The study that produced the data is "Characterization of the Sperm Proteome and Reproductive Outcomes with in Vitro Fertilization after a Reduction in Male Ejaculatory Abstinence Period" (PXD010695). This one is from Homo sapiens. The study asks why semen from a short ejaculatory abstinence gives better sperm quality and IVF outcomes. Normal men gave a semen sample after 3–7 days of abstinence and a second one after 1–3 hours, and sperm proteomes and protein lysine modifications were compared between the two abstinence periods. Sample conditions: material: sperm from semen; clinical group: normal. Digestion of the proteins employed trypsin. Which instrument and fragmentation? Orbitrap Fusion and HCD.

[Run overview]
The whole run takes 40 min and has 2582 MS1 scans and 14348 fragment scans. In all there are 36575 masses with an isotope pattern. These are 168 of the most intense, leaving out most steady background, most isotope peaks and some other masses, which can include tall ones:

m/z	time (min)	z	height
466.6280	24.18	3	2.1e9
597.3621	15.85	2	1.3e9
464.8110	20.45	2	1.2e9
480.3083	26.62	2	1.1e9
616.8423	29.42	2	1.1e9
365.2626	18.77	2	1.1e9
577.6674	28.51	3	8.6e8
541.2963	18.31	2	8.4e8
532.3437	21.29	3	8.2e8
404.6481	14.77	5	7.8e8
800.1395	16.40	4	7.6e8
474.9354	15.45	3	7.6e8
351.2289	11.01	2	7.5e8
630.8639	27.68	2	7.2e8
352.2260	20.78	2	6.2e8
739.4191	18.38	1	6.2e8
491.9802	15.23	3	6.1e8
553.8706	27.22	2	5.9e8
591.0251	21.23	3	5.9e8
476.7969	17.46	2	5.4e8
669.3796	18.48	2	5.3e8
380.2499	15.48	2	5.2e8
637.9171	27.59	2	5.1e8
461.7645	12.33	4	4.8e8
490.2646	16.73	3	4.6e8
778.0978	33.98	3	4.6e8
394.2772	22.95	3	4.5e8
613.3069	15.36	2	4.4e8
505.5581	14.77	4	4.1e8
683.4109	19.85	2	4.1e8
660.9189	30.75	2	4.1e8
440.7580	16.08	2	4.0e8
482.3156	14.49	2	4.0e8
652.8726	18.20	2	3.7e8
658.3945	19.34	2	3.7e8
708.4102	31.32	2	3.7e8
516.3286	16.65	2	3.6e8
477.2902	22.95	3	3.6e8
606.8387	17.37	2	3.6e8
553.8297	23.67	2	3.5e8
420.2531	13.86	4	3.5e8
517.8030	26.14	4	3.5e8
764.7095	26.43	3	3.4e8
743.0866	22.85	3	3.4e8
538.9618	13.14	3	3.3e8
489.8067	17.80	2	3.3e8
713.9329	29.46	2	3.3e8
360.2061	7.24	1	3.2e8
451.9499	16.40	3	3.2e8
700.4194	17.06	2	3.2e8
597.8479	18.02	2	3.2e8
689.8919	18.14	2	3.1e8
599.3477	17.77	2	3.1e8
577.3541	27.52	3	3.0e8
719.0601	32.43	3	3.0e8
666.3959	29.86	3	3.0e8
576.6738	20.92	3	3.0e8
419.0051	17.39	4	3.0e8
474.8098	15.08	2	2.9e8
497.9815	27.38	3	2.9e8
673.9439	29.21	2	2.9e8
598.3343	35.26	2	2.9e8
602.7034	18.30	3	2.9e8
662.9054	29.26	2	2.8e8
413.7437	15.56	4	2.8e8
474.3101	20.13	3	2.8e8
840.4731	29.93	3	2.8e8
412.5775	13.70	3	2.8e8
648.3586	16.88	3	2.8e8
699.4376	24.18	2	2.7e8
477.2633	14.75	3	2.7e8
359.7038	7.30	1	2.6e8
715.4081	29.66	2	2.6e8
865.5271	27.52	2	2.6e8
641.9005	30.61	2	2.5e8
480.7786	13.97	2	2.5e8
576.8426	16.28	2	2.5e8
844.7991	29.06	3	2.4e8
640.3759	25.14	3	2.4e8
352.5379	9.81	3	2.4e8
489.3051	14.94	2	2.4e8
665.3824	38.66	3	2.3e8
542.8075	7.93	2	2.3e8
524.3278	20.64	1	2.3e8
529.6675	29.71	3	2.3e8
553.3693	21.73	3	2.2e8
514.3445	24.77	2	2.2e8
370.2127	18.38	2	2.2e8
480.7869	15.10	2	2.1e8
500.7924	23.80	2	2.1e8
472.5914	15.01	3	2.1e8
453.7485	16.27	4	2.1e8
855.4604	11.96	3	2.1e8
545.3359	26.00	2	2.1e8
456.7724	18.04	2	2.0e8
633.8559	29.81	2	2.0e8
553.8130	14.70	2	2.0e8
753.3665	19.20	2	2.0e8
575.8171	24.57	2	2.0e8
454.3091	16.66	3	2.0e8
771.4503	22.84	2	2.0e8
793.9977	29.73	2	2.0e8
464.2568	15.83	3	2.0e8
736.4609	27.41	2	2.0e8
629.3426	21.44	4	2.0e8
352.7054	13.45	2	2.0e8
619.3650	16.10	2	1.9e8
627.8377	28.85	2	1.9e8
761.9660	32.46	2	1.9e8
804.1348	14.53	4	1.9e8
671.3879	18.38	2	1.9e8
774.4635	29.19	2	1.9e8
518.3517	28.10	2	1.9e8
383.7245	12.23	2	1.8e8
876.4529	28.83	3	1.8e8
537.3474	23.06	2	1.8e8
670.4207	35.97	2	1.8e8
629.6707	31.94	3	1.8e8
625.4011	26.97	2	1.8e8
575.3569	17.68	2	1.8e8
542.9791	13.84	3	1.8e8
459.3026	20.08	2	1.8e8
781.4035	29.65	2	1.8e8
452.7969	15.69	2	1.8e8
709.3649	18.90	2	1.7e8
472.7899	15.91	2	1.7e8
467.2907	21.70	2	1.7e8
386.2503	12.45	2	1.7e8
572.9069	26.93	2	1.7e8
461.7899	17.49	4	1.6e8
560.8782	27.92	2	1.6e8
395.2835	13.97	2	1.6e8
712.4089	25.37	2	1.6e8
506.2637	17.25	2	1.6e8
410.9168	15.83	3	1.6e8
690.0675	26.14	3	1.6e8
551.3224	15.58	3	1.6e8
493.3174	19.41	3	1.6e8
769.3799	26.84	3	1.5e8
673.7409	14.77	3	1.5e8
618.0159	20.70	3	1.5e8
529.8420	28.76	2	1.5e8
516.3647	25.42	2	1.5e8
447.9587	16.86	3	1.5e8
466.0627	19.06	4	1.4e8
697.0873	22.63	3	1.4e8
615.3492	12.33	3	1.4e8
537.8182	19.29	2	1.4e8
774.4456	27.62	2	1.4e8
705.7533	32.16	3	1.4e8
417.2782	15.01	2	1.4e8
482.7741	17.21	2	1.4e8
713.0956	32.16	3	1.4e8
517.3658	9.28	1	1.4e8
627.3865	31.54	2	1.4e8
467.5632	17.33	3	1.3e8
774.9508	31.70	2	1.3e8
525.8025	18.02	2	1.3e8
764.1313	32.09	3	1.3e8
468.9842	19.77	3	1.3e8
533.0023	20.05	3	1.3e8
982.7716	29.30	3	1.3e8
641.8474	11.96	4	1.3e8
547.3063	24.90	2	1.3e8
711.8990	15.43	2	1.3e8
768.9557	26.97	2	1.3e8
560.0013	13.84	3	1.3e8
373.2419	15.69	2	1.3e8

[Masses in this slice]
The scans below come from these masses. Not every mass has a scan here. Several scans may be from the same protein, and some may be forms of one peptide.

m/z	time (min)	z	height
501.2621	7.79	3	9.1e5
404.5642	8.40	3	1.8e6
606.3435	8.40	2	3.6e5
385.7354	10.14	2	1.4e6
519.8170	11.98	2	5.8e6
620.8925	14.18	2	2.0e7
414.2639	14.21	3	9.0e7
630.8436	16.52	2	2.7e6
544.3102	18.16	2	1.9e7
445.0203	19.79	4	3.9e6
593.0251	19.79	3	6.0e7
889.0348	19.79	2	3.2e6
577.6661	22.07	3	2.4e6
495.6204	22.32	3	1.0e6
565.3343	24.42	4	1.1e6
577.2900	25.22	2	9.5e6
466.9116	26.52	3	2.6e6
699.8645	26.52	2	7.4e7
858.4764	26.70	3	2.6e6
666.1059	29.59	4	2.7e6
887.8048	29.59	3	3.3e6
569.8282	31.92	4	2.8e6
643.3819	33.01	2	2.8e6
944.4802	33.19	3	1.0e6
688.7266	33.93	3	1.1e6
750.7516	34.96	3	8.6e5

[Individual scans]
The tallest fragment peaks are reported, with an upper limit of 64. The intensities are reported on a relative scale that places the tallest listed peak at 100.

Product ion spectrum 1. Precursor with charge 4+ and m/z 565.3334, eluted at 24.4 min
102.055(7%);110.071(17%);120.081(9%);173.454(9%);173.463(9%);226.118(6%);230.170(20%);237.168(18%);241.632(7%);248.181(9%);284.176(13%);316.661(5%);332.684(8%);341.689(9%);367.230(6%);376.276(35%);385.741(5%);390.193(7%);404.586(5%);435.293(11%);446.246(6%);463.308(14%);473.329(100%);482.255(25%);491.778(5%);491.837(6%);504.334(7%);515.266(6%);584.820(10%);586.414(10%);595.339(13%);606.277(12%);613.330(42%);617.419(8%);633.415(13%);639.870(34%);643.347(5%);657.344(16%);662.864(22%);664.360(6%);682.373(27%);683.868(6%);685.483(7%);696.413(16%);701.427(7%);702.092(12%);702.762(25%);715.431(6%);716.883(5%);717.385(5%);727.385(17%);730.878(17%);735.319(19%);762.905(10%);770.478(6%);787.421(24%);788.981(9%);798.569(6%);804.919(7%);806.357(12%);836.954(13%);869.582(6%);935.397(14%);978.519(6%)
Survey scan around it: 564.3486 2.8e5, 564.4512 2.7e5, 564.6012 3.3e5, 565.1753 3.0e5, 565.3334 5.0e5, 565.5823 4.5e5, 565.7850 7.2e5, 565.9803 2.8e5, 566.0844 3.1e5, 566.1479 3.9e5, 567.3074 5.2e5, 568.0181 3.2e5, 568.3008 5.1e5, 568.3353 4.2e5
What each peak is: 376.276: y(1)+ +K(tmt), 473.329: y(2)+ +P, 237.168: y(2)++, 586.414: y(3)+ +I, 685.483: y(4)+ +V, 798.569: y(5)+ +L, 788.981: y(12)++, 367.230: b(1)+ +(tmt)-H, 482.255: b(2)+ +D, 241.632: b(2)++, 595.339: b(3)+ +I, 682.373: b(4)+ +S, 341.689: b(4)++, 978.519: b(7)+ +PQA, 657.344: b(10)++ +PTH, 730.878: b(11)++ +F, 787.421: b(12)++ +L, 836.954: b(13)++ +V, 664.360: b(4)-H2O+, 332.684: b(4)-H2O++, 226.118: internal PQ, 110.071: H immonium, 120.081: F immonium, 230.170: tag ion
Putative peptide: (tmt)-HDISPQAPTHFLVIPK(tmt)
Conf.: high

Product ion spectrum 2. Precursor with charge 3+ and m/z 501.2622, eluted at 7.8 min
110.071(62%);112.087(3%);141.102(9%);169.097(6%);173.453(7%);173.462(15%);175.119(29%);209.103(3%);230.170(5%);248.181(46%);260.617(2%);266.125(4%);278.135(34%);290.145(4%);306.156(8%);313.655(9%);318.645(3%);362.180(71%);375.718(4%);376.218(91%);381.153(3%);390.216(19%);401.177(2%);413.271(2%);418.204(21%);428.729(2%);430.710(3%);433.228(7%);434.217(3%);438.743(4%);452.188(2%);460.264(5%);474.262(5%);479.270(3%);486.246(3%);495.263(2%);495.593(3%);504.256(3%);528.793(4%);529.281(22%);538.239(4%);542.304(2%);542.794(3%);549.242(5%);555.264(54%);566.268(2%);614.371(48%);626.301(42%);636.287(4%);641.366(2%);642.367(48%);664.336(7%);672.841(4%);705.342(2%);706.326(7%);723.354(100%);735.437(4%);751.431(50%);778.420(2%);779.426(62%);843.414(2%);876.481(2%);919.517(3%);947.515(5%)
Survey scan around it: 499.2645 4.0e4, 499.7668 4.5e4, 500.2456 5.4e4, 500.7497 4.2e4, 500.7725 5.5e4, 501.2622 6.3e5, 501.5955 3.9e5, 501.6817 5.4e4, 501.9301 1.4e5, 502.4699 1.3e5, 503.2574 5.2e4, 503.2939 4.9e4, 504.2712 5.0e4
What each peak is: nothing assigned
Putative peptide: no peptide assigned

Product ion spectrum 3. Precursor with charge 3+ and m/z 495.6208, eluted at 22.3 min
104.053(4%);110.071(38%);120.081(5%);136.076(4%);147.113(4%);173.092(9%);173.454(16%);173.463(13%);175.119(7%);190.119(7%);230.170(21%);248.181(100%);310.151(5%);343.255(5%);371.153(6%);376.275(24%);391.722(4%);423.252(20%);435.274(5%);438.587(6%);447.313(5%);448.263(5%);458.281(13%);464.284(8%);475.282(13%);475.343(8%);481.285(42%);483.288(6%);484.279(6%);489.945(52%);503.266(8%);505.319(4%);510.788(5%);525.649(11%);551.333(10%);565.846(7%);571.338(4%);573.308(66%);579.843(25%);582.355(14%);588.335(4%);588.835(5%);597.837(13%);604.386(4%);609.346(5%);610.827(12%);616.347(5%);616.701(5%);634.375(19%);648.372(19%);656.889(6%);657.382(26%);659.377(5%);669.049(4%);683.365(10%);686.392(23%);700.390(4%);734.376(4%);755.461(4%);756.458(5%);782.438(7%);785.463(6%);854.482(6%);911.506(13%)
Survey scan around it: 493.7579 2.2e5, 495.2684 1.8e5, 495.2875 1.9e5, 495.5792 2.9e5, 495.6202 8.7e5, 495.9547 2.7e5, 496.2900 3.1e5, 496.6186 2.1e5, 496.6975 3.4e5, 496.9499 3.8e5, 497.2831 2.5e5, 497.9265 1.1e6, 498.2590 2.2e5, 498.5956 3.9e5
What each peak is: nothing assigned
Putative peptide: no reliable match

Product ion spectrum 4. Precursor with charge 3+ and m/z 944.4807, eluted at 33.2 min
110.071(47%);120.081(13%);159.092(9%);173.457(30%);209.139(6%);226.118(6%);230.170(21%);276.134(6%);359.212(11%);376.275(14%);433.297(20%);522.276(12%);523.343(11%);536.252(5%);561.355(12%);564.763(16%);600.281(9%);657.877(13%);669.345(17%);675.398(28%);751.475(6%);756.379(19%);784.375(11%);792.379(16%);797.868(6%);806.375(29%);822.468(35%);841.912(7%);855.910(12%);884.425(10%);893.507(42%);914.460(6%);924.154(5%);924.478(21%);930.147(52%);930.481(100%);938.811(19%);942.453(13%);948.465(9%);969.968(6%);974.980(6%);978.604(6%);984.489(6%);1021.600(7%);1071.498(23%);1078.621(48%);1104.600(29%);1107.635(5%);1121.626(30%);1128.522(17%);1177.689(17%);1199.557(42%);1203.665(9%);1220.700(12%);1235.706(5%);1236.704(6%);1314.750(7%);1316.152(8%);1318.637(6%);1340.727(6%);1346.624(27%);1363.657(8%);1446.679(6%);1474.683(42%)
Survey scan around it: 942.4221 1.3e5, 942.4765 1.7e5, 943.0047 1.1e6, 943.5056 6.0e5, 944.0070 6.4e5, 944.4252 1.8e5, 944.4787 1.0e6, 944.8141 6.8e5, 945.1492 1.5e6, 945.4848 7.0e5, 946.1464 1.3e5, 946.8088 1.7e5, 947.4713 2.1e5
What each peak is: nothing assigned
Putative peptide: unassigned

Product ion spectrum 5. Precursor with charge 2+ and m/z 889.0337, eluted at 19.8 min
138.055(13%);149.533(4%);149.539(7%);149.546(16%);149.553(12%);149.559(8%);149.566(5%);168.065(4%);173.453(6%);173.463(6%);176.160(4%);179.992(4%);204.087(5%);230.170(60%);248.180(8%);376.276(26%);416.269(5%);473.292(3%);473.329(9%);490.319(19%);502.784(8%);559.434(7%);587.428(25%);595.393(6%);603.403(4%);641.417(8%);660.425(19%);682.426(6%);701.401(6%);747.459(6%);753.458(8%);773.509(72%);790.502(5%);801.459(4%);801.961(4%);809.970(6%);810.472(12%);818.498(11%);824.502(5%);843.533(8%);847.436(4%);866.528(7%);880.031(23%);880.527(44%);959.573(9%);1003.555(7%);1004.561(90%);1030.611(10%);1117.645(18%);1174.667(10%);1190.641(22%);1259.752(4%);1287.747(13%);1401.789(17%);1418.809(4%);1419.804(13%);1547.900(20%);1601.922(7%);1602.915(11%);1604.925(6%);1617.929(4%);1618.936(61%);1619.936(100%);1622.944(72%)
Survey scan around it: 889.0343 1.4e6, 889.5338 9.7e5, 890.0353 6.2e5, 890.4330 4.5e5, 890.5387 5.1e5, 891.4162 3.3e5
What each peak is: 376.276: y(1)+ +K(tmt), 490.319: y(2)+ +N, 603.403: y(3)+ +L, 660.425: y(4)+ +G, 773.509: y(5)+ +L, 959.573: y(7)+ +AD, 1030.611: y(8)+ +A, 1190.641: y(9)+ +C(cam), 587.428: b(1)+ +(tmt)-K(tmt), 747.459: b(2)+ +C(cam), 818.498: b(3)+ +A, 1004.561: b(5)+ +AD, 502.784: b(5)++, 1117.645: b(6)+ +L, 1174.667: b(7)+ +G, 1287.747: b(8)+ +L, 1401.789: b(9)+ +N, 701.401: b(9)++, 473.292: y(2)-NH3+, 559.434: a(1)+, 790.502: a(3)+, 1259.752: a(8)+, 880.031: precursor-H2O++, 880.527: precursor-NH3++, 230.170: tag ion
Putative peptide: (tmt)-K(tmt)C(cam)AADLGLNK(tmt)
Conf.: high

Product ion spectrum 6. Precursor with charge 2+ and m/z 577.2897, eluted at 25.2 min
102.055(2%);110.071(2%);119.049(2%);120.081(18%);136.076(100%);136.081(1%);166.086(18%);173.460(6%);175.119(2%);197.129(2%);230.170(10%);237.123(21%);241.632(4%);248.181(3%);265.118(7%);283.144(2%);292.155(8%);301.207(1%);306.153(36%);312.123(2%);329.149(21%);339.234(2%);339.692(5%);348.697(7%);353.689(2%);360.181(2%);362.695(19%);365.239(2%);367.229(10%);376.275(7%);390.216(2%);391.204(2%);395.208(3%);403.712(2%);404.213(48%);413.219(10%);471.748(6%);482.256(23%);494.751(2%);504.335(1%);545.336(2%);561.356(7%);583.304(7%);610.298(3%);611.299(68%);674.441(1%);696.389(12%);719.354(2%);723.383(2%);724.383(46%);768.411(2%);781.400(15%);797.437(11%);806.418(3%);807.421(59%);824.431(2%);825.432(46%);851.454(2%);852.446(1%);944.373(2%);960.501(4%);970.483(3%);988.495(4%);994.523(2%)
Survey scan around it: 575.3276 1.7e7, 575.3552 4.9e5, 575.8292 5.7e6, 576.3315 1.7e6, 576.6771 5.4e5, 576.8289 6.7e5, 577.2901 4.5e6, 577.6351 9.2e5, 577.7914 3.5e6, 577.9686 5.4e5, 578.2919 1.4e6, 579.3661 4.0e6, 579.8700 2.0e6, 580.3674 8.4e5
What each peak is: 166.086: y(1)+ +F, 329.149: y(2)+ +Y, 367.229: b(1)+ +(tmt)-H, 482.256: b(2)+ +D, 611.299: b(3)+ +E, 724.383: b(4)+ +L, 362.695: b(4)++, 825.432: b(5)+ +T, 413.219: b(5)++, 988.495: b(6)+ +Y, 494.751: b(6)++, 353.689: b(4)-H2O++, 807.421: b(5)-H2O+, 404.213: b(5)-H2O++, 970.483: b(6)-H2O+, 339.234: a(1)+, 583.304: a(3)+, 696.389: a(4)+, 797.437: a(5)+, 960.501: a(6)+, 237.123: internal TY-CO, 265.118: internal TY, 102.055: E immonium, 110.071: H immonium, 120.081: F immonium, 136.076: Y immonium, 230.170: tag ion
Putative peptide: (tmt)-HDELTYF
Conf.: high

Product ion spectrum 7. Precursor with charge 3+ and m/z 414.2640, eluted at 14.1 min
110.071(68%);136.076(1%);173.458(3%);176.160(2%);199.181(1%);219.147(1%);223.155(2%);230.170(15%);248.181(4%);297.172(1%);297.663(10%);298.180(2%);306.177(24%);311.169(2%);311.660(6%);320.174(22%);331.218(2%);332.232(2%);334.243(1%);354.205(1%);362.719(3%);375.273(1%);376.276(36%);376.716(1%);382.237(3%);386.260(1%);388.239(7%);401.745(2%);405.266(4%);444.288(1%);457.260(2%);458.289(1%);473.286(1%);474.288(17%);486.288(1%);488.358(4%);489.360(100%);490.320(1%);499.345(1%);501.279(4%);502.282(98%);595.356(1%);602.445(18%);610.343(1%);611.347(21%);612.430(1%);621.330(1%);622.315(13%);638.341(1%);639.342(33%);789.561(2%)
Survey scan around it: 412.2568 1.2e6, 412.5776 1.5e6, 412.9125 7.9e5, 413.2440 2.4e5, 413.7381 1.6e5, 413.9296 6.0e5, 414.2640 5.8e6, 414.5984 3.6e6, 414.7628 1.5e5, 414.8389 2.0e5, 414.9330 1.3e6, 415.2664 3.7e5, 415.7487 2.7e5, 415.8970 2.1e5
What each peak is: 376.276: y(1)+ +K(tmt), 489.360: y(2)+ +L, 602.445: y(3)+ +I, 331.218: b(1)+ +(tmt)-T, 388.239: b(2)+ +G, 502.282: b(3)+ +N, 639.342: b(4)+ +H, 320.174: b(4)++, 376.716: b(5)++ +I, 621.330: b(4)-H2O+, 622.315: b(4)-NH3+, 311.169: b(4)-H2O++, 311.660: b(4)-NH3++, 474.288: a(3)+, 611.347: a(4)+, 110.071: H immonium, 230.170: tag ion
Putative peptide: (tmt)-TGNHILK(tmt)
Conf.: high

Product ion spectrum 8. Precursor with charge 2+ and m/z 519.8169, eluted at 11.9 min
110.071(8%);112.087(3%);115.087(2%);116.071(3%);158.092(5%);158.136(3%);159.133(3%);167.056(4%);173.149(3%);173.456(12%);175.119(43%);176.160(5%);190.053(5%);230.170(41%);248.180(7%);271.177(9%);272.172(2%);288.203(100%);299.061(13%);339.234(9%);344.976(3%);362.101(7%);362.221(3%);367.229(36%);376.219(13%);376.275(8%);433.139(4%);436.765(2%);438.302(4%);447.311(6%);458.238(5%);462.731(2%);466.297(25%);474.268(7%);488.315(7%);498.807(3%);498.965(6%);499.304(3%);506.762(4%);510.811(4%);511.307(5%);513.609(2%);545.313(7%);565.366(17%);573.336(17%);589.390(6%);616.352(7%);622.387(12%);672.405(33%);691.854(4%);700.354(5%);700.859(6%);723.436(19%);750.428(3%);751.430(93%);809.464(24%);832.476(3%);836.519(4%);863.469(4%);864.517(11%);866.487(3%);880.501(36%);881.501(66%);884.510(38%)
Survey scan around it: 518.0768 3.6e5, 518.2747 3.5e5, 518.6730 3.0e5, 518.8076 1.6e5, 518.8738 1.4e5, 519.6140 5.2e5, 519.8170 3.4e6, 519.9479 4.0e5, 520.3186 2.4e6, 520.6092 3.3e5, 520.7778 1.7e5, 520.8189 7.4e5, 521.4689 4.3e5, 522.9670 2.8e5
What each peak is: 175.119: y(1)+ +R, 288.203: y(2)+ +I, 474.268: y(4)+ +GE, 573.336: y(5)+ +V, 672.405: y(6)+ +V, 367.229: b(1)+ +(tmt)-H, 466.297: b(2)+ +V, 565.366: b(3)+ +V, 622.387: b(4)+ +G, 751.430: b(5)+ +E, 376.219: b(5)++, 864.517: b(6)+ +I, 158.092: y(1)-NH3+, 271.177: y(2)-NH3+, 339.234: a(1)+, 438.302: a(2)+, 723.436: a(5)+, 836.519: a(6)+, 510.811: precursor-H2O++, 511.307: precursor-NH3++, 110.071: H immonium, 112.087: R-NH3 immonium, 230.170: tag ion
Putative peptide: (tmt)-HVVGEIR
Conf.: high

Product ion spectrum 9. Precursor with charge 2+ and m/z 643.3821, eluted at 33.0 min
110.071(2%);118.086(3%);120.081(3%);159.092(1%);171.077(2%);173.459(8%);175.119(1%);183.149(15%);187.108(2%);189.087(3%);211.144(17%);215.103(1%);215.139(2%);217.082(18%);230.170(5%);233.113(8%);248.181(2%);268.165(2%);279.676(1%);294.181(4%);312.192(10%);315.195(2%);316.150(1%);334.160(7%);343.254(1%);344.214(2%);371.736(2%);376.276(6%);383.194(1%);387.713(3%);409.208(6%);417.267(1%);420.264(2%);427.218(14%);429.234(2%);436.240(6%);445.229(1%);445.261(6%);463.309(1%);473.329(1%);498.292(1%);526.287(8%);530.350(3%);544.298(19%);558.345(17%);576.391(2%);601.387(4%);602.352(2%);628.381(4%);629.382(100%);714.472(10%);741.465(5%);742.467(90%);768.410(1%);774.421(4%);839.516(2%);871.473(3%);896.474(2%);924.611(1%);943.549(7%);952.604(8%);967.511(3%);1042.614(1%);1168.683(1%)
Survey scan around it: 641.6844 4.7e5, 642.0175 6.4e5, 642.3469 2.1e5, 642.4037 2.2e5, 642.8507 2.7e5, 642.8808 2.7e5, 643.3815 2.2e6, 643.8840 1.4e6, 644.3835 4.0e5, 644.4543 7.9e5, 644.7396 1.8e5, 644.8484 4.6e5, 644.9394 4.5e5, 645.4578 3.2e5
What each peak is: 118.086: y(1)+ +V, 233.113: y(2)+ +D, 334.160: y(3)+ +T, 544.298: y(5)+ +PL, 344.214: b(1)+ +(tmt)-N, 445.261: b(2)+ +T, 558.345: b(3)+ +L, 629.382: b(4)+ +A, 742.467: b(5)+ +I, 839.516: b(6)+ +P, 952.604: b(7)+ +L, 1168.683: b(9)+ +TD, 215.103: y(2)-H2O+, 316.150: y(3)-H2O+, 429.234: y(4)-H2O+, 526.287: y(5)-H2O+, 417.267: a(2)+, 530.350: a(3)+, 601.387: a(4)+, 714.472: a(5)+, 924.611: a(7)+, 183.149: internal IP-CO, 189.087: internal TD-CO, 211.144: internal IP, 215.139: internal TL, 217.082: internal TD, 294.181: internal PLT-H2O, 312.192: internal PLT, 427.218: internal PLTD, 230.170: tag ion
Putative peptide: (tmt)-NTLAIPLTDV
Conf.: high

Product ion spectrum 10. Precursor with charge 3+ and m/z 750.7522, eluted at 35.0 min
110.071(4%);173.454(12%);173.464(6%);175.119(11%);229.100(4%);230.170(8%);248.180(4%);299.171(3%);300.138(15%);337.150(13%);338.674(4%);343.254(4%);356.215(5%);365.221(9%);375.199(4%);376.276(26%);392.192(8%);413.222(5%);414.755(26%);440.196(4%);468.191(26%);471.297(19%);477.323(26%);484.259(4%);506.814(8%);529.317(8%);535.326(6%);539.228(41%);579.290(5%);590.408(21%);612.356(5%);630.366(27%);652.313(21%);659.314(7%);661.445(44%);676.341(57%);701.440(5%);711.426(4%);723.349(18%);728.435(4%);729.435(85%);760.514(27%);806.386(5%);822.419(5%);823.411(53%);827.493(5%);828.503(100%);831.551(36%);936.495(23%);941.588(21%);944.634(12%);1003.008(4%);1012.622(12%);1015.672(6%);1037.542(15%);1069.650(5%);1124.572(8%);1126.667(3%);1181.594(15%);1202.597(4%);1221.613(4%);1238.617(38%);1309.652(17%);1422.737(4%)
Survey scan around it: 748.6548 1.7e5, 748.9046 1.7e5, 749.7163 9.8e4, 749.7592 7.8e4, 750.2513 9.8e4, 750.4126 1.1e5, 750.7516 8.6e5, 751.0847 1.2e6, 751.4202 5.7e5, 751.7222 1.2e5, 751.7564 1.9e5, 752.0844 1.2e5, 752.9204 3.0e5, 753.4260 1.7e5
What each peak is: 175.119: y(1)+ +R, 375.199: y(3)+ +AE, 579.290: y(5)+ +GF, 676.341: y(6)+ +P, 338.674: y(6)++, 823.411: y(7)+ +F, 936.495: y(8)+ +L, 1037.542: y(9)+ +T, 1124.572: y(10)+ +S, 1181.594: y(11)+ +G, 1238.617: y(12)+ +G, 1309.652: y(13)+ +A, 1422.737: y(14)+ +L, 343.254: b(1)+ +(tmt)-L, 529.317: b(3)+ +AD, 630.366: b(4)+ +T, 729.435: b(5)+ +V, 828.503: b(6)+ +V, 941.588: b(7)+ +L, 1012.622: b(8)+ +A, 1069.650: b(9)+ +G, 1126.667: b(10)+ +G, 659.314: y(6)-NH3+, 806.386: y(7)-NH3+, 612.356: b(4)-H2O+, 711.426: b(5)-H2O+, 701.440: a(5)+, 299.171: internal LAGG, 230.170: tag ion
Putative peptide: (tmt)-LADTVVLAGGSTLFPGFAER
Conf.: high

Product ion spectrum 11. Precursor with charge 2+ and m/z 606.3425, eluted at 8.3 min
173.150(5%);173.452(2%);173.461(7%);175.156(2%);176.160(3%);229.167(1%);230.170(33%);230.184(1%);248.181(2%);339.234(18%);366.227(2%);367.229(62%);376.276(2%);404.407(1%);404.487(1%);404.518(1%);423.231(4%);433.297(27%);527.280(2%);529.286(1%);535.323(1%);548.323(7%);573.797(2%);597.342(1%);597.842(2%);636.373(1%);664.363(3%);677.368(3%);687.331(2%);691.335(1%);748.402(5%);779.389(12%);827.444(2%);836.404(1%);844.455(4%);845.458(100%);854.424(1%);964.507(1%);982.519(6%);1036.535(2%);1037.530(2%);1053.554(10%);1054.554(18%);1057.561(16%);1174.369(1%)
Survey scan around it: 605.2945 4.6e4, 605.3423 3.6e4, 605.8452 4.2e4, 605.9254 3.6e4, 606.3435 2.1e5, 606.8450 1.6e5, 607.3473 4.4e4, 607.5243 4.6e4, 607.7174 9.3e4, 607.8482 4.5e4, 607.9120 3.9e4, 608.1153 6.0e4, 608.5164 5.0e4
What each peak is: 376.276: y(1)+ +K(tmt), 433.297: y(2)+ +G, 548.323: y(3)+ +N(deam), 677.368: y(4)+ +E, 748.402: y(5)+ +A, 845.458: y(6)+ +P, 423.231: y(6)++, 367.229: b(1)+ +(tmt)-H, 535.323: b(3)+ +PA, 664.363: b(4)+ +E, 779.389: b(5)+ +N(deam), 836.404: b(6)+ +G, 827.444: y(6)-H2O+, 339.234: a(1)+, 597.342: precursor-H2O++, 230.170: tag ion, 597.842: precursor-H2O++ iso1
Putative peptide: (tmt)-HPAEN(deam)GK(tmt)
Conf.: high

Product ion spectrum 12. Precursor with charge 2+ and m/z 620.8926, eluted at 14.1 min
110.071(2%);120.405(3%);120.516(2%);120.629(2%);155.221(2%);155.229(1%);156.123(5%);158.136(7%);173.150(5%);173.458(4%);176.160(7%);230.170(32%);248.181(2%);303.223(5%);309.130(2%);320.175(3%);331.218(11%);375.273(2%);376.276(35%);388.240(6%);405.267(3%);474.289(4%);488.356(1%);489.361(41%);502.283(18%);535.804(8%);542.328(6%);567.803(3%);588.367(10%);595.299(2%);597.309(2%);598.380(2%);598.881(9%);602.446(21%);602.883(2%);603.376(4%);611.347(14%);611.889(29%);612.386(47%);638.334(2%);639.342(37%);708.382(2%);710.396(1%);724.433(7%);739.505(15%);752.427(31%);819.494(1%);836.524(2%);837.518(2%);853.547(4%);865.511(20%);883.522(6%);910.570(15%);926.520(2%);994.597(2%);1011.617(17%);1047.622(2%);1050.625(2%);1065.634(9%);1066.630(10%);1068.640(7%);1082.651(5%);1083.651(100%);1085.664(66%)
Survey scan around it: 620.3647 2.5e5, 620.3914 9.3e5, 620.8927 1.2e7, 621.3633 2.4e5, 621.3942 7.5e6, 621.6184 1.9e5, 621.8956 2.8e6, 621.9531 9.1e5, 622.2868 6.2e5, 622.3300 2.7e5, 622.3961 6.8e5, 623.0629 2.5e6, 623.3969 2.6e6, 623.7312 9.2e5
The same neutral mass as scan 7, at another charge and at about the same time. Recurring here: scan 7's b(1)+, b(2)+, b(3)+, b(4)+, b(4)++, y(1)+, y(2)+ and y(3)+.
What each peak is: 376.276: y(1)+ +K(tmt), 489.361: y(2)+ +L, 602.446: y(3)+ +I, 739.505: y(4)+ +H, 853.547: y(5)+ +N, 910.570: y(6)+ +G, 331.218: b(1)+ +(tmt)-T, 388.240: b(2)+ +G, 502.283: b(3)+ +N, 639.342: b(4)+ +H, 320.175: b(4)++, 752.427: b(5)+ +I, 865.511: b(6)+ +L, 836.524: y(5)-NH3+, 303.223: a(1)+, 474.289: a(3)+, 611.347: a(4)+, 724.433: a(5)+, 837.518: a(6)+, 611.889: precursor-H2O++, 612.386: precursor-NH3++, 309.130: internal GNH, 110.071: H immonium, 230.170: tag ion
Putative peptide: (tmt)-TGNHILK(tmt)
Conf.: high

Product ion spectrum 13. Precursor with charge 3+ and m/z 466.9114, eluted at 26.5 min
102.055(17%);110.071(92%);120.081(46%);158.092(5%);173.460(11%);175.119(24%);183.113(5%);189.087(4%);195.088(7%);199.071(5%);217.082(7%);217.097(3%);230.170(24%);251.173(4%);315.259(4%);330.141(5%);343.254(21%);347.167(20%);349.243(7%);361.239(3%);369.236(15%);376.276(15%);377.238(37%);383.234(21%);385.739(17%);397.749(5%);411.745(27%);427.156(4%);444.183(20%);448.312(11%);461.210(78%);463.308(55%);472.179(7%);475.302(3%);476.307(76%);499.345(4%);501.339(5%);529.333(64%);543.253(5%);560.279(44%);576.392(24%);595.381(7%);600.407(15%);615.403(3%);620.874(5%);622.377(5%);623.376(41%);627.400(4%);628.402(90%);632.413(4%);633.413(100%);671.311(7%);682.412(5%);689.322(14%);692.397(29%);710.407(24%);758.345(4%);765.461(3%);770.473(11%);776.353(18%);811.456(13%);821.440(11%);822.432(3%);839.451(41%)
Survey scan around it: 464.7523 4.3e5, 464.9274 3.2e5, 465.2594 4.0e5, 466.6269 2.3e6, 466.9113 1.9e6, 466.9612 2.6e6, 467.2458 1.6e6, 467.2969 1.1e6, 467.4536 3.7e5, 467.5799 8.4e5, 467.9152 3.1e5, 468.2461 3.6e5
What each peak is: 175.119: y(1)+ +R, 347.167: y(3)+ +GD, 461.210: y(4)+ +N, 560.279: y(5)+ +V, 689.322: y(6)+ +E, 776.353: y(7)+ +S, 377.238: b(1)+ +(tmt)-F, 476.307: b(2)+ +V, 623.376: b(3)+ +F, 710.407: b(4)+ +S, 839.451: b(5)+ +E, 158.092: y(1)-NH3+, 330.141: y(3)-NH3+, 444.183: y(4)-NH3+, 543.253: y(5)-NH3+, 671.311: y(6)-H2O+, 758.345: y(7)-H2O+, 692.397: b(4)-H2O+, 821.440: b(5)-H2O+, 349.243: a(1)+, 448.312: a(2)+, 595.381: a(3)+, 682.412: a(4)+, 811.456: a(5)+, 189.087: internal SE-CO, 199.071: internal SE-H2O, 217.082: internal SE, 102.055: E immonium, 120.081: F immonium, 230.170: tag ion
Putative peptide: (tmt)-FVFSEVNGDR
Conf.: high
Another precursor seems to contribute: (tmt)-LWVHGLSK(tmt) (3+, m/z 466.63): 376.276: y(1)+, 463.308: y(2)+, 529.333: b(2)+, 576.392: y(3)+, 628.402: b(3)+, 633.413: y(4)+, 765.461: b(4)+, 770.473: y(5)+

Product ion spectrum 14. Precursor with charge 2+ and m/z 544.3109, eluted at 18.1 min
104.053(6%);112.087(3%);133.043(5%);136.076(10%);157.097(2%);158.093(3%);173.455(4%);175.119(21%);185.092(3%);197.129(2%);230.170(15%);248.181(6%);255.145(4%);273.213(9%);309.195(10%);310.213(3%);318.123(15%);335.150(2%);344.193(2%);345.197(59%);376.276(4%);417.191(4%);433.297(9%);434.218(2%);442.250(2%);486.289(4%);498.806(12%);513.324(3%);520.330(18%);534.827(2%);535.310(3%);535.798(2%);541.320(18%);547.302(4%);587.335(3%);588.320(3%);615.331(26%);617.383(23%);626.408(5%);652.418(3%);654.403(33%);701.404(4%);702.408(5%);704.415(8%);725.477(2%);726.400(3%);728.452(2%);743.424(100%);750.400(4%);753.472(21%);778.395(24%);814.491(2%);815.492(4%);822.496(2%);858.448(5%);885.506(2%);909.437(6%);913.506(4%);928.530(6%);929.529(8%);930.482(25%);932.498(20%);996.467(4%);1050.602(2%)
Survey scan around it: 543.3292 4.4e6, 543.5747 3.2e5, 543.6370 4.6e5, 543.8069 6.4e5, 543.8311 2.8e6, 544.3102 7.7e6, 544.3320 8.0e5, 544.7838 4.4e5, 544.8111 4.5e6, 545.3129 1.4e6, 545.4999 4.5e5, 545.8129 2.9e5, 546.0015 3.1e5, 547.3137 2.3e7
What each peak is: 175.119: y(1)+ +R, 335.150: y(2)+ +C(cam), 434.218: y(3)+ +V, 547.302: y(4)+ +L, 743.424: y(6)+ +PV, 345.197: b(1)+ +(tmt)-D, 442.250: b(2)+ +P, 541.320: b(3)+ +V, 654.403: b(4)+ +L, 753.472: b(5)+ +V, 913.506: b(6)+ +C(cam), 158.093: y(1)-NH3+, 318.123: y(2)-NH3+, 417.191: y(3)-NH3+, 726.400: y(6)-NH3+, 513.324: a(3)+, 626.408: a(4)+, 725.477: a(5)+, 885.506: a(6)+, 535.310: precursor-H2O++, 535.798: precursor-NH3++, 197.129: internal PV, 310.213: internal PVL, 112.087: R-NH3 immonium, 133.043: C(cam) immonium, 230.170: tag ion
Putative peptide: (tmt)-DPVLVC(cam)R
Conf.: high

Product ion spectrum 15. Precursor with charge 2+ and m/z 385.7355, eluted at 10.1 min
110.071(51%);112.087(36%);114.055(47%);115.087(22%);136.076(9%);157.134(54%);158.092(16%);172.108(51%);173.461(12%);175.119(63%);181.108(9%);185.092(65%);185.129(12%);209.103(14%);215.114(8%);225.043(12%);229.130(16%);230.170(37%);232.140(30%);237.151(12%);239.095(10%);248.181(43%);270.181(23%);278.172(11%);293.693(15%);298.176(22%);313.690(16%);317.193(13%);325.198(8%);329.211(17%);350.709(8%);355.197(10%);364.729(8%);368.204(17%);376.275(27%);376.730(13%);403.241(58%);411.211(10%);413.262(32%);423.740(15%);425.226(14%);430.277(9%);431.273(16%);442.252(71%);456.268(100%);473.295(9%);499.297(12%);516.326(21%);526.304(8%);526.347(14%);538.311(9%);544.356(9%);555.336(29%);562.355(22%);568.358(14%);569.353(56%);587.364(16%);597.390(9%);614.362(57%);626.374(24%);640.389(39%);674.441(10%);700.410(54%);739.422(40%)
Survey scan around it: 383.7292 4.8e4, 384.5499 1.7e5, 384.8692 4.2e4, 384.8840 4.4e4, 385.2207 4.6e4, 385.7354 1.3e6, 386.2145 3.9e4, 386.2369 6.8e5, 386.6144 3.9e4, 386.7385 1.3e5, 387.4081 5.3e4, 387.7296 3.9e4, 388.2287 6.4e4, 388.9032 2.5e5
What each peak is: 175.119: y(1)+ +R, 293.693: y(5)++, 329.211: y(6)++ +A, 114.055: b(1)+ +(ac)-A, 185.092: b(2)+ +A, 158.092: y(1)-NH3+, 569.353: y(5)-NH3+, 640.389: y(6)-NH3+, 376.730: precursor-H2O++, 112.087: R-NH3 immonium
Putative peptide: (ac)-AAAALRR
Conf.: very low

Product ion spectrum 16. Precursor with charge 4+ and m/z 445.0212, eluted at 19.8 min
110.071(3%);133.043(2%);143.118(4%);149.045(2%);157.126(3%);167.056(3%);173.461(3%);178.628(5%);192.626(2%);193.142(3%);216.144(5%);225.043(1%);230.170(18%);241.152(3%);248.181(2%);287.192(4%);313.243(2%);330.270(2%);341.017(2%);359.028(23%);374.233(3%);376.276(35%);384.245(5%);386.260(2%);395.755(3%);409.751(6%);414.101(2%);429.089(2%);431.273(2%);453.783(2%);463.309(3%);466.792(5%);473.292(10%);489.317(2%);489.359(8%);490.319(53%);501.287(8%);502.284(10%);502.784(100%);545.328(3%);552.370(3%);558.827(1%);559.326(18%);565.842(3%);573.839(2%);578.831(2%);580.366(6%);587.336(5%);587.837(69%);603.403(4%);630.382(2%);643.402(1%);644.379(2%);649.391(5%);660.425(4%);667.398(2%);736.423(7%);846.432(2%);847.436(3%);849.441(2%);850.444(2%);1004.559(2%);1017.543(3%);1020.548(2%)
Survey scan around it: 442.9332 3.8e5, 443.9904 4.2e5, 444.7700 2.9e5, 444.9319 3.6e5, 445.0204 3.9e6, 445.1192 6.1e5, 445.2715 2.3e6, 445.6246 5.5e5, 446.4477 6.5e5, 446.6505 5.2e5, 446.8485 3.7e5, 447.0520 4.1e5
The same neutral mass as scan 5, in a different charge state and at about the same time. The peaks in common include that scan's b(5)+, b(5)++, y(1)+, y(2)+, y(3)+ and y(4)+.
What each peak is: 376.276: y(1)+ +K(tmt), 490.319: y(2)+ +N, 603.403: y(3)+ +L, 660.425: y(4)+ +G, 374.233: b(2)++ +(tmt)-K(tmt)C(cam), 409.751: b(3)++ +A, 1004.559: b(5)+ +AD, 502.784: b(5)++, 559.326: b(6)++ +L, 587.837: b(7)++ +G, 644.379: b(8)++ +L, 473.292: y(2)-NH3+, 643.402: y(4)-NH3+, 578.831: b(7)-H2O++, 133.043: C(cam) immonium, 230.170: tag ion
Putative peptide: (tmt)-K(tmt)C(cam)AADLGLNK(tmt)
Conf.: high

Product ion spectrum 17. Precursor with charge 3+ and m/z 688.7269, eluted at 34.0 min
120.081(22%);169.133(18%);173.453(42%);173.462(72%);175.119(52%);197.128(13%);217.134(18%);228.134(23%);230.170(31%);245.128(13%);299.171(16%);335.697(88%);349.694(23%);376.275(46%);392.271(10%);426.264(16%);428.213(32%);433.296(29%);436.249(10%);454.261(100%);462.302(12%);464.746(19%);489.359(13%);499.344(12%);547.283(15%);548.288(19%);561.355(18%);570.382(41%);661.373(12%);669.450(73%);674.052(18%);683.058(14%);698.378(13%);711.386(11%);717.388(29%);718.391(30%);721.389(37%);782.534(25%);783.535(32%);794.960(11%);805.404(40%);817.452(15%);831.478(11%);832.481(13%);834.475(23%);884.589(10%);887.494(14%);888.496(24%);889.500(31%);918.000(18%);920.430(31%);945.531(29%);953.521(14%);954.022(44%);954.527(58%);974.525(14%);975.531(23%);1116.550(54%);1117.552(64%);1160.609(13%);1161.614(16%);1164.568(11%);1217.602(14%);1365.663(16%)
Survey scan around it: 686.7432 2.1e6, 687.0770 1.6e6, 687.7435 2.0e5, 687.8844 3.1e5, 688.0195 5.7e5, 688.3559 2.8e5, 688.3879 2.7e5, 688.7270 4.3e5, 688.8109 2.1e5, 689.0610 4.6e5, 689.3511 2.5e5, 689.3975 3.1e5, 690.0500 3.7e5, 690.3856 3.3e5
What each peak is: nothing assigned
Putative peptide: not identified

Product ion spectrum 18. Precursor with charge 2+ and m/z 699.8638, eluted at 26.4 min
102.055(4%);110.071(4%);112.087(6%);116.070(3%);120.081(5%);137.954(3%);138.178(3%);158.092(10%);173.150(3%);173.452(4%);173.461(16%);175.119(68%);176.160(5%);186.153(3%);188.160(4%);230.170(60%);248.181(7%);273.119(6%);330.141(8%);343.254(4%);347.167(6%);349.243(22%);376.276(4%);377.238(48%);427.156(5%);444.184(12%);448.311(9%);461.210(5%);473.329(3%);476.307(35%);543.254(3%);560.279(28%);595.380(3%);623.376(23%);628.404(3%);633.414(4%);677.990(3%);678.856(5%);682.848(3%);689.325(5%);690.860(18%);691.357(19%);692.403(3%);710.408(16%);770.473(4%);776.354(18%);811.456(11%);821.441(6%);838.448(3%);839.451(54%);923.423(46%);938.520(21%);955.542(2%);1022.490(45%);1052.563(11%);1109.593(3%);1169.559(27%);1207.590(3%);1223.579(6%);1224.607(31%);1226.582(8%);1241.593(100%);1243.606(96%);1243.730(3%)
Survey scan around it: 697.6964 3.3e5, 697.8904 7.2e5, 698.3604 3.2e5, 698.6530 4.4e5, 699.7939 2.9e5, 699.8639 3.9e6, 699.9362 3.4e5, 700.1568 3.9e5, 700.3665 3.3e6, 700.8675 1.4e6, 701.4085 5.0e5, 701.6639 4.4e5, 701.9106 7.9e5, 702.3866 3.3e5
Same neutral mass as scan 13, in a different charge state and at about the same time. The peaks in common include scan 13's b(4)+, b(5)+, y(1)+, y(3)+, y(4)+, y(5)+, y(6)+ and y(7)+.
What each peak is: 175.119: y(1)+ +R, 347.167: y(3)+ +GD, 461.210: y(4)+ +N, 560.279: y(5)+ +V, 689.325: y(6)+ +E, 776.354: y(7)+ +S, 923.423: y(8)+ +F, 1022.490: y(9)+ +V, 377.238: b(1)+ +(tmt)-F, 476.307: b(2)+ +V, 623.376: b(3)+ +F, 710.408: b(4)+ +S, 839.451: b(5)+ +E, 938.520: b(6)+ +V, 1052.563: b(7)+ +N, 1109.593: b(8)+ +G, 1224.607: b(9)+ +D, 158.092: y(1)-NH3+, 273.119: y(2)-NH3+, 330.141: y(3)-NH3+, 444.184: y(4)-NH3+, 543.254: y(5)-NH3+, 692.403: b(4)-H2O+, 821.441: b(5)-H2O+, 1207.590: b(9)-NH3+, 349.243: a(1)+, 448.311: a(2)+, 595.380: a(3)+, 811.456: a(5)+, 690.860: precursor-H2O++, 691.357: precursor-NH3++, 102.055: E immonium, 112.087: R-NH3 immonium, 120.081: F immonium, 230.170: tag ion
Putative peptide: (tmt)-FVFSEVNGDR
Conf.: high

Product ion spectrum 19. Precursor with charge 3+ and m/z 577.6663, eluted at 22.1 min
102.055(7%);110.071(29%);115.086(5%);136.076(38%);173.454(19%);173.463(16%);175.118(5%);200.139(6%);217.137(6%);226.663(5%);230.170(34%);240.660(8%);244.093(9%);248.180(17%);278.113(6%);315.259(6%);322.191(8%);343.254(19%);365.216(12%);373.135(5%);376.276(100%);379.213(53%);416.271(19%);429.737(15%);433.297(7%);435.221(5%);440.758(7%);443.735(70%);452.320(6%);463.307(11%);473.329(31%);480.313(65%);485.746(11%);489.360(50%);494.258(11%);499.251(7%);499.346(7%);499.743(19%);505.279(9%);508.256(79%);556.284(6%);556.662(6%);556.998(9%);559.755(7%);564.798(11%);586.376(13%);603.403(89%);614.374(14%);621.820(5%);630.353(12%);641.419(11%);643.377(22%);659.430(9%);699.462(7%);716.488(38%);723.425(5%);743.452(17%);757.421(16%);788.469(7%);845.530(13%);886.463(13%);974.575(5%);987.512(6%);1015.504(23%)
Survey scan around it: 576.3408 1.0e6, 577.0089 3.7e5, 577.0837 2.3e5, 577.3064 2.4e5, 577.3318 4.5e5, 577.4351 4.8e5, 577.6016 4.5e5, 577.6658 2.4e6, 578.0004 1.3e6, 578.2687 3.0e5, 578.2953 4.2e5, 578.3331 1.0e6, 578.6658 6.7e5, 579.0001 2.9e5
What each peak is: 376.276: y(1)+ +K(tmt), 489.360: y(2)+ +I, 603.403: y(3)+ +N, 716.488: y(4)+ +L, 845.530: y(5)+ +E, 974.575: y(6)+ +E, 343.254: b(1)+ +(tmt)-L, 480.313: b(2)+ +H, 240.660: b(2)++, 643.377: b(3)+ +Y, 322.191: b(3)++, 757.421: b(4)+ +N, 379.213: b(4)++, 886.463: b(5)+ +E, 443.735: b(5)++, 1015.504: b(6)+ +E, 508.256: b(6)++, 564.798: b(7)++ +L, 621.820: b(8)++ +N, 586.376: y(3)-NH3+, 699.462: y(4)-NH3+, 435.221: b(5)-NH3++, 499.251: b(6)-H2O++, 499.743: b(6)-NH3++, 556.284: b(7)-NH3++, 315.259: a(1)+, 452.320: a(2)+, 987.512: a(6)+, 244.093: internal NE, 278.113: internal YN, 373.135: internal NEE, 102.055: E immonium, 110.071: H immonium, 136.076: Y immonium, 230.170: tag ion
Putative peptide: (tmt)-LHYNEELNIK(tmt)
Conf.: high

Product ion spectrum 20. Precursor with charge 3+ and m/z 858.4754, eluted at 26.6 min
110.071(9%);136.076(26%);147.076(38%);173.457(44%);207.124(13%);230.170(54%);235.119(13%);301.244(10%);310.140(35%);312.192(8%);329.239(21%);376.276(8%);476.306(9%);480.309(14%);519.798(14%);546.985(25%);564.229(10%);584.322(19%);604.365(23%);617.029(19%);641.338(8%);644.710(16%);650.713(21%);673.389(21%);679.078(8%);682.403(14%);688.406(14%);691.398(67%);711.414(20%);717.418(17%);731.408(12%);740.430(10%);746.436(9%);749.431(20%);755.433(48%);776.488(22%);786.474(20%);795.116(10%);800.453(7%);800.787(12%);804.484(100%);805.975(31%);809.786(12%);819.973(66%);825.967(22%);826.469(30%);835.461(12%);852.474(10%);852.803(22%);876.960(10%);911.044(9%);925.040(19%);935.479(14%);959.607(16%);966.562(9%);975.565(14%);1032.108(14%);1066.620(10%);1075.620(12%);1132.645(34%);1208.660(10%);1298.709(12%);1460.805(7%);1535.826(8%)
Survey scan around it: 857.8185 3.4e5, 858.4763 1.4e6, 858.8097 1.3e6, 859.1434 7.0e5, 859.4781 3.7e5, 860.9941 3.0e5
What each peak is: 147.076: y(1)+ +Q, 310.140: y(2)+ +Y, 935.479: y(8)+, 1535.826: y(11)+ +ENK(tmt), 329.239: b(1)+ +(tmt)-V, 476.306: b(2)+ +F, 604.365: b(3)+ +Q, 691.398: b(4)+ +S, 804.484: b(5)+ +L, 519.798: b(7)++ +PH, 584.322: b(8)++ +E, 641.338: b(9)++ +N, 819.973: b(10)++ +K(tmt), 925.040: b(12)++ +PL, 975.565: b(13)++ +T, 1032.108: b(14)++ +L, 1075.620: b(15)++ +S, 1132.645: b(16)++ +N, 876.960: y(13)-NH3++, 673.389: b(4)-H2O+, 786.474: b(5)-H2O+, 966.562: b(13)-H2O++, 1066.620: b(15)-H2O++, 301.244: a(1)+, 776.488: a(5)+, 852.474: precursor-H2O+++, 852.803: precursor-NH3+++, 207.124: internal PH-CO, 235.119: internal PH, 312.192: internal PLT, 835.461: internal PHENK(tmt), 110.071: H immonium, 136.076: Y immonium, 230.170: tag ion
Putative peptide: (tmt)-VFQSLPHENK(tmt)PLTLSNYQ
Conf.: high

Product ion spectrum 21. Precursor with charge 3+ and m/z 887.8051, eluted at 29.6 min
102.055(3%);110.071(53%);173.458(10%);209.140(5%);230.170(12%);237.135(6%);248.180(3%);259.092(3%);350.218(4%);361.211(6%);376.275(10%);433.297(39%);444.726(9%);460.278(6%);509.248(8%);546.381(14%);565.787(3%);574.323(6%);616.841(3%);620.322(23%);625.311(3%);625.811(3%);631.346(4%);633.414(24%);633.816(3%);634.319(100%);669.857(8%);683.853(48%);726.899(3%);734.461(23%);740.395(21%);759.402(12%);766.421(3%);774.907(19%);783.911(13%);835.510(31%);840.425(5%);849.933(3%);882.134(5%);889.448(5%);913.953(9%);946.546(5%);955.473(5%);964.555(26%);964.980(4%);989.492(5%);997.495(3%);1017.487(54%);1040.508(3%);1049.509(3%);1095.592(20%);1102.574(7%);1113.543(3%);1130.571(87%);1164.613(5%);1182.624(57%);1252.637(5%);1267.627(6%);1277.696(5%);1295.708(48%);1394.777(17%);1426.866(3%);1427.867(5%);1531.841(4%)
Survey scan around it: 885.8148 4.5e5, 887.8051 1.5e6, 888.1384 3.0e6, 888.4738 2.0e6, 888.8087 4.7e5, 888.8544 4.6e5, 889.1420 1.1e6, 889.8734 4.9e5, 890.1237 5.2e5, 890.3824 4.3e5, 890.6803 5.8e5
What each peak is: 376.275: y(1)+ +K(tmt), 433.297: y(2)+ +G, 546.381: y(3)+ +I, 633.414: y(4)+ +S, 734.461: y(5)+ +T, 835.510: y(6)+ +T, 964.555: y(7)+ +E, 1095.592: y(8)+ +M, 1182.624: y(9)+ +S, 1295.708: y(10)+ +I, 1394.777: y(11)+ +V, 1531.841: y(12)+ +H, 766.421: y(12)++, 361.211: b(1)+ +(tmt)-M, 460.278: b(2)+ +V, 574.323: b(3)+ +N, 631.346: b(4)+ +G, 759.402: b(5)+ +Q, 1017.487: b(7)+ +EE, 1130.571: b(8)+ +L, 1267.627: b(9)+ +H, 634.319: b(9)++, 683.853: b(10)++ +V, 740.395: b(11)++ +I, 783.911: b(12)++ +S, 913.953: b(14)++ +ME, 946.546: y(7)-H2O+, 1164.613: y(9)-H2O+, 1277.696: y(10)-H2O+, 1113.543: b(8)-NH3+, 625.311: b(9)-H2O++, 625.811: b(9)-NH3++, 774.907: b(12)-H2O++, 840.425: b(13)-H2O++, 955.473: b(15)-H2O++, 1049.509: b(17)-H2O++, 989.492: a(7)+, 1102.574: a(8)+, 882.134: precursor-NH3+++, 209.140: internal HV-CO, 237.135: internal HV, 259.092: internal EE, 350.218: internal LHV, 102.055: E immonium, 110.071: H immonium, 230.170: tag ion
Putative peptide: (tmt)-MVNGQEELHVISMETTSIGK(tmt)
Conf.: high

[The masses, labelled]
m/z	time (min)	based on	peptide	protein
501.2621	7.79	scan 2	unknown	-
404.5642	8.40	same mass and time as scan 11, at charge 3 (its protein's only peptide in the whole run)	(tmt)-HPAEN(deam)GK(tmt)	B2M (rests on one peptide)
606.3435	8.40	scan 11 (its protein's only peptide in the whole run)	(tmt)-HPAEN(deam)GK(tmt)	B2M (rests on one peptide)
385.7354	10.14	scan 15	(ac)-AAAALRR (only a guess)	GALK1 (or a close relative), if the peptide is right
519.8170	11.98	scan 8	(tmt)-HVVGEIR	GALK1
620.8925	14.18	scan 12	(tmt)-TGNHILK(tmt)	TGM4
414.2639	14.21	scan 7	(tmt)-TGNHILK(tmt)	TGM4
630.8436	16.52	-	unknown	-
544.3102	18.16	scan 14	(tmt)-DPVLVC(cam)R	TGM4
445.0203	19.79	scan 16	(tmt)-K(tmt)C(cam)AADLGLNK(tmt)	HINT1
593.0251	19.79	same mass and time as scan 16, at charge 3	(tmt)-K(tmt)C(cam)AADLGLNK(tmt)	HINT1
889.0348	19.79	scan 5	(tmt)-K(tmt)C(cam)AADLGLNK(tmt)	HINT1
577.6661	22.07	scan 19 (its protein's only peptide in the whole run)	(tmt)-LHYNEELNIK(tmt)	PPP1R2C (rests on one peptide)
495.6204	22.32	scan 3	unknown	-
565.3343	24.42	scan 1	(tmt)-HDISPQAPTHFLVIPK(tmt)	HINT1
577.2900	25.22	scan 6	(tmt)-HDELTYF	CSTB
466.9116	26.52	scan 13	(tmt)-FVFSEVNGDR	TGM4
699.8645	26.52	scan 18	(tmt)-FVFSEVNGDR	TGM4
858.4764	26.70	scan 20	(tmt)-VFQSLPHENK(tmt)PLTLSNYQ	CSTB
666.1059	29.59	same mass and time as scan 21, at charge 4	(tmt)-MVNGQEELHVISMETTSIGK(tmt)	TGM4
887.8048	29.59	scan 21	(tmt)-MVNGQEELHVISMETTSIGK(tmt)	TGM4
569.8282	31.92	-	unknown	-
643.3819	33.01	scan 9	(tmt)-NTLAIPLTDV	TGM4
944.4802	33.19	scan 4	unknown	-
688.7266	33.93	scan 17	unknown	-
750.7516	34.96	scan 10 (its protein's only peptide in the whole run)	(tmt)-LADTVVLAGGSTLFPGFAER	ACTL10 (rests on one peptide)

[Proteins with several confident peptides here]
- Scans 1, 5 and 16: 2 peptides of Adenosine 5'-monophosphoramidase HINT1 (HINT1, P49773). These scans cover residues 42-57 and 83-92 of its 126 residues.
- Scans 6 and 20: 2 peptides of Cystatin-B (CSTB, P04080). These scans cover residues 69-86 and 92-98 of its 98 residues.
- Scans 7, 9, 12, 13, 14, 18 and 21: 5 peptides of Protein-glutamine gamma-glutamyltransferase 4 (TGM4, P49221). These scans cover residues 122-128, 208-214, 384-393, 400-419 and 611-620 of its 684 residues.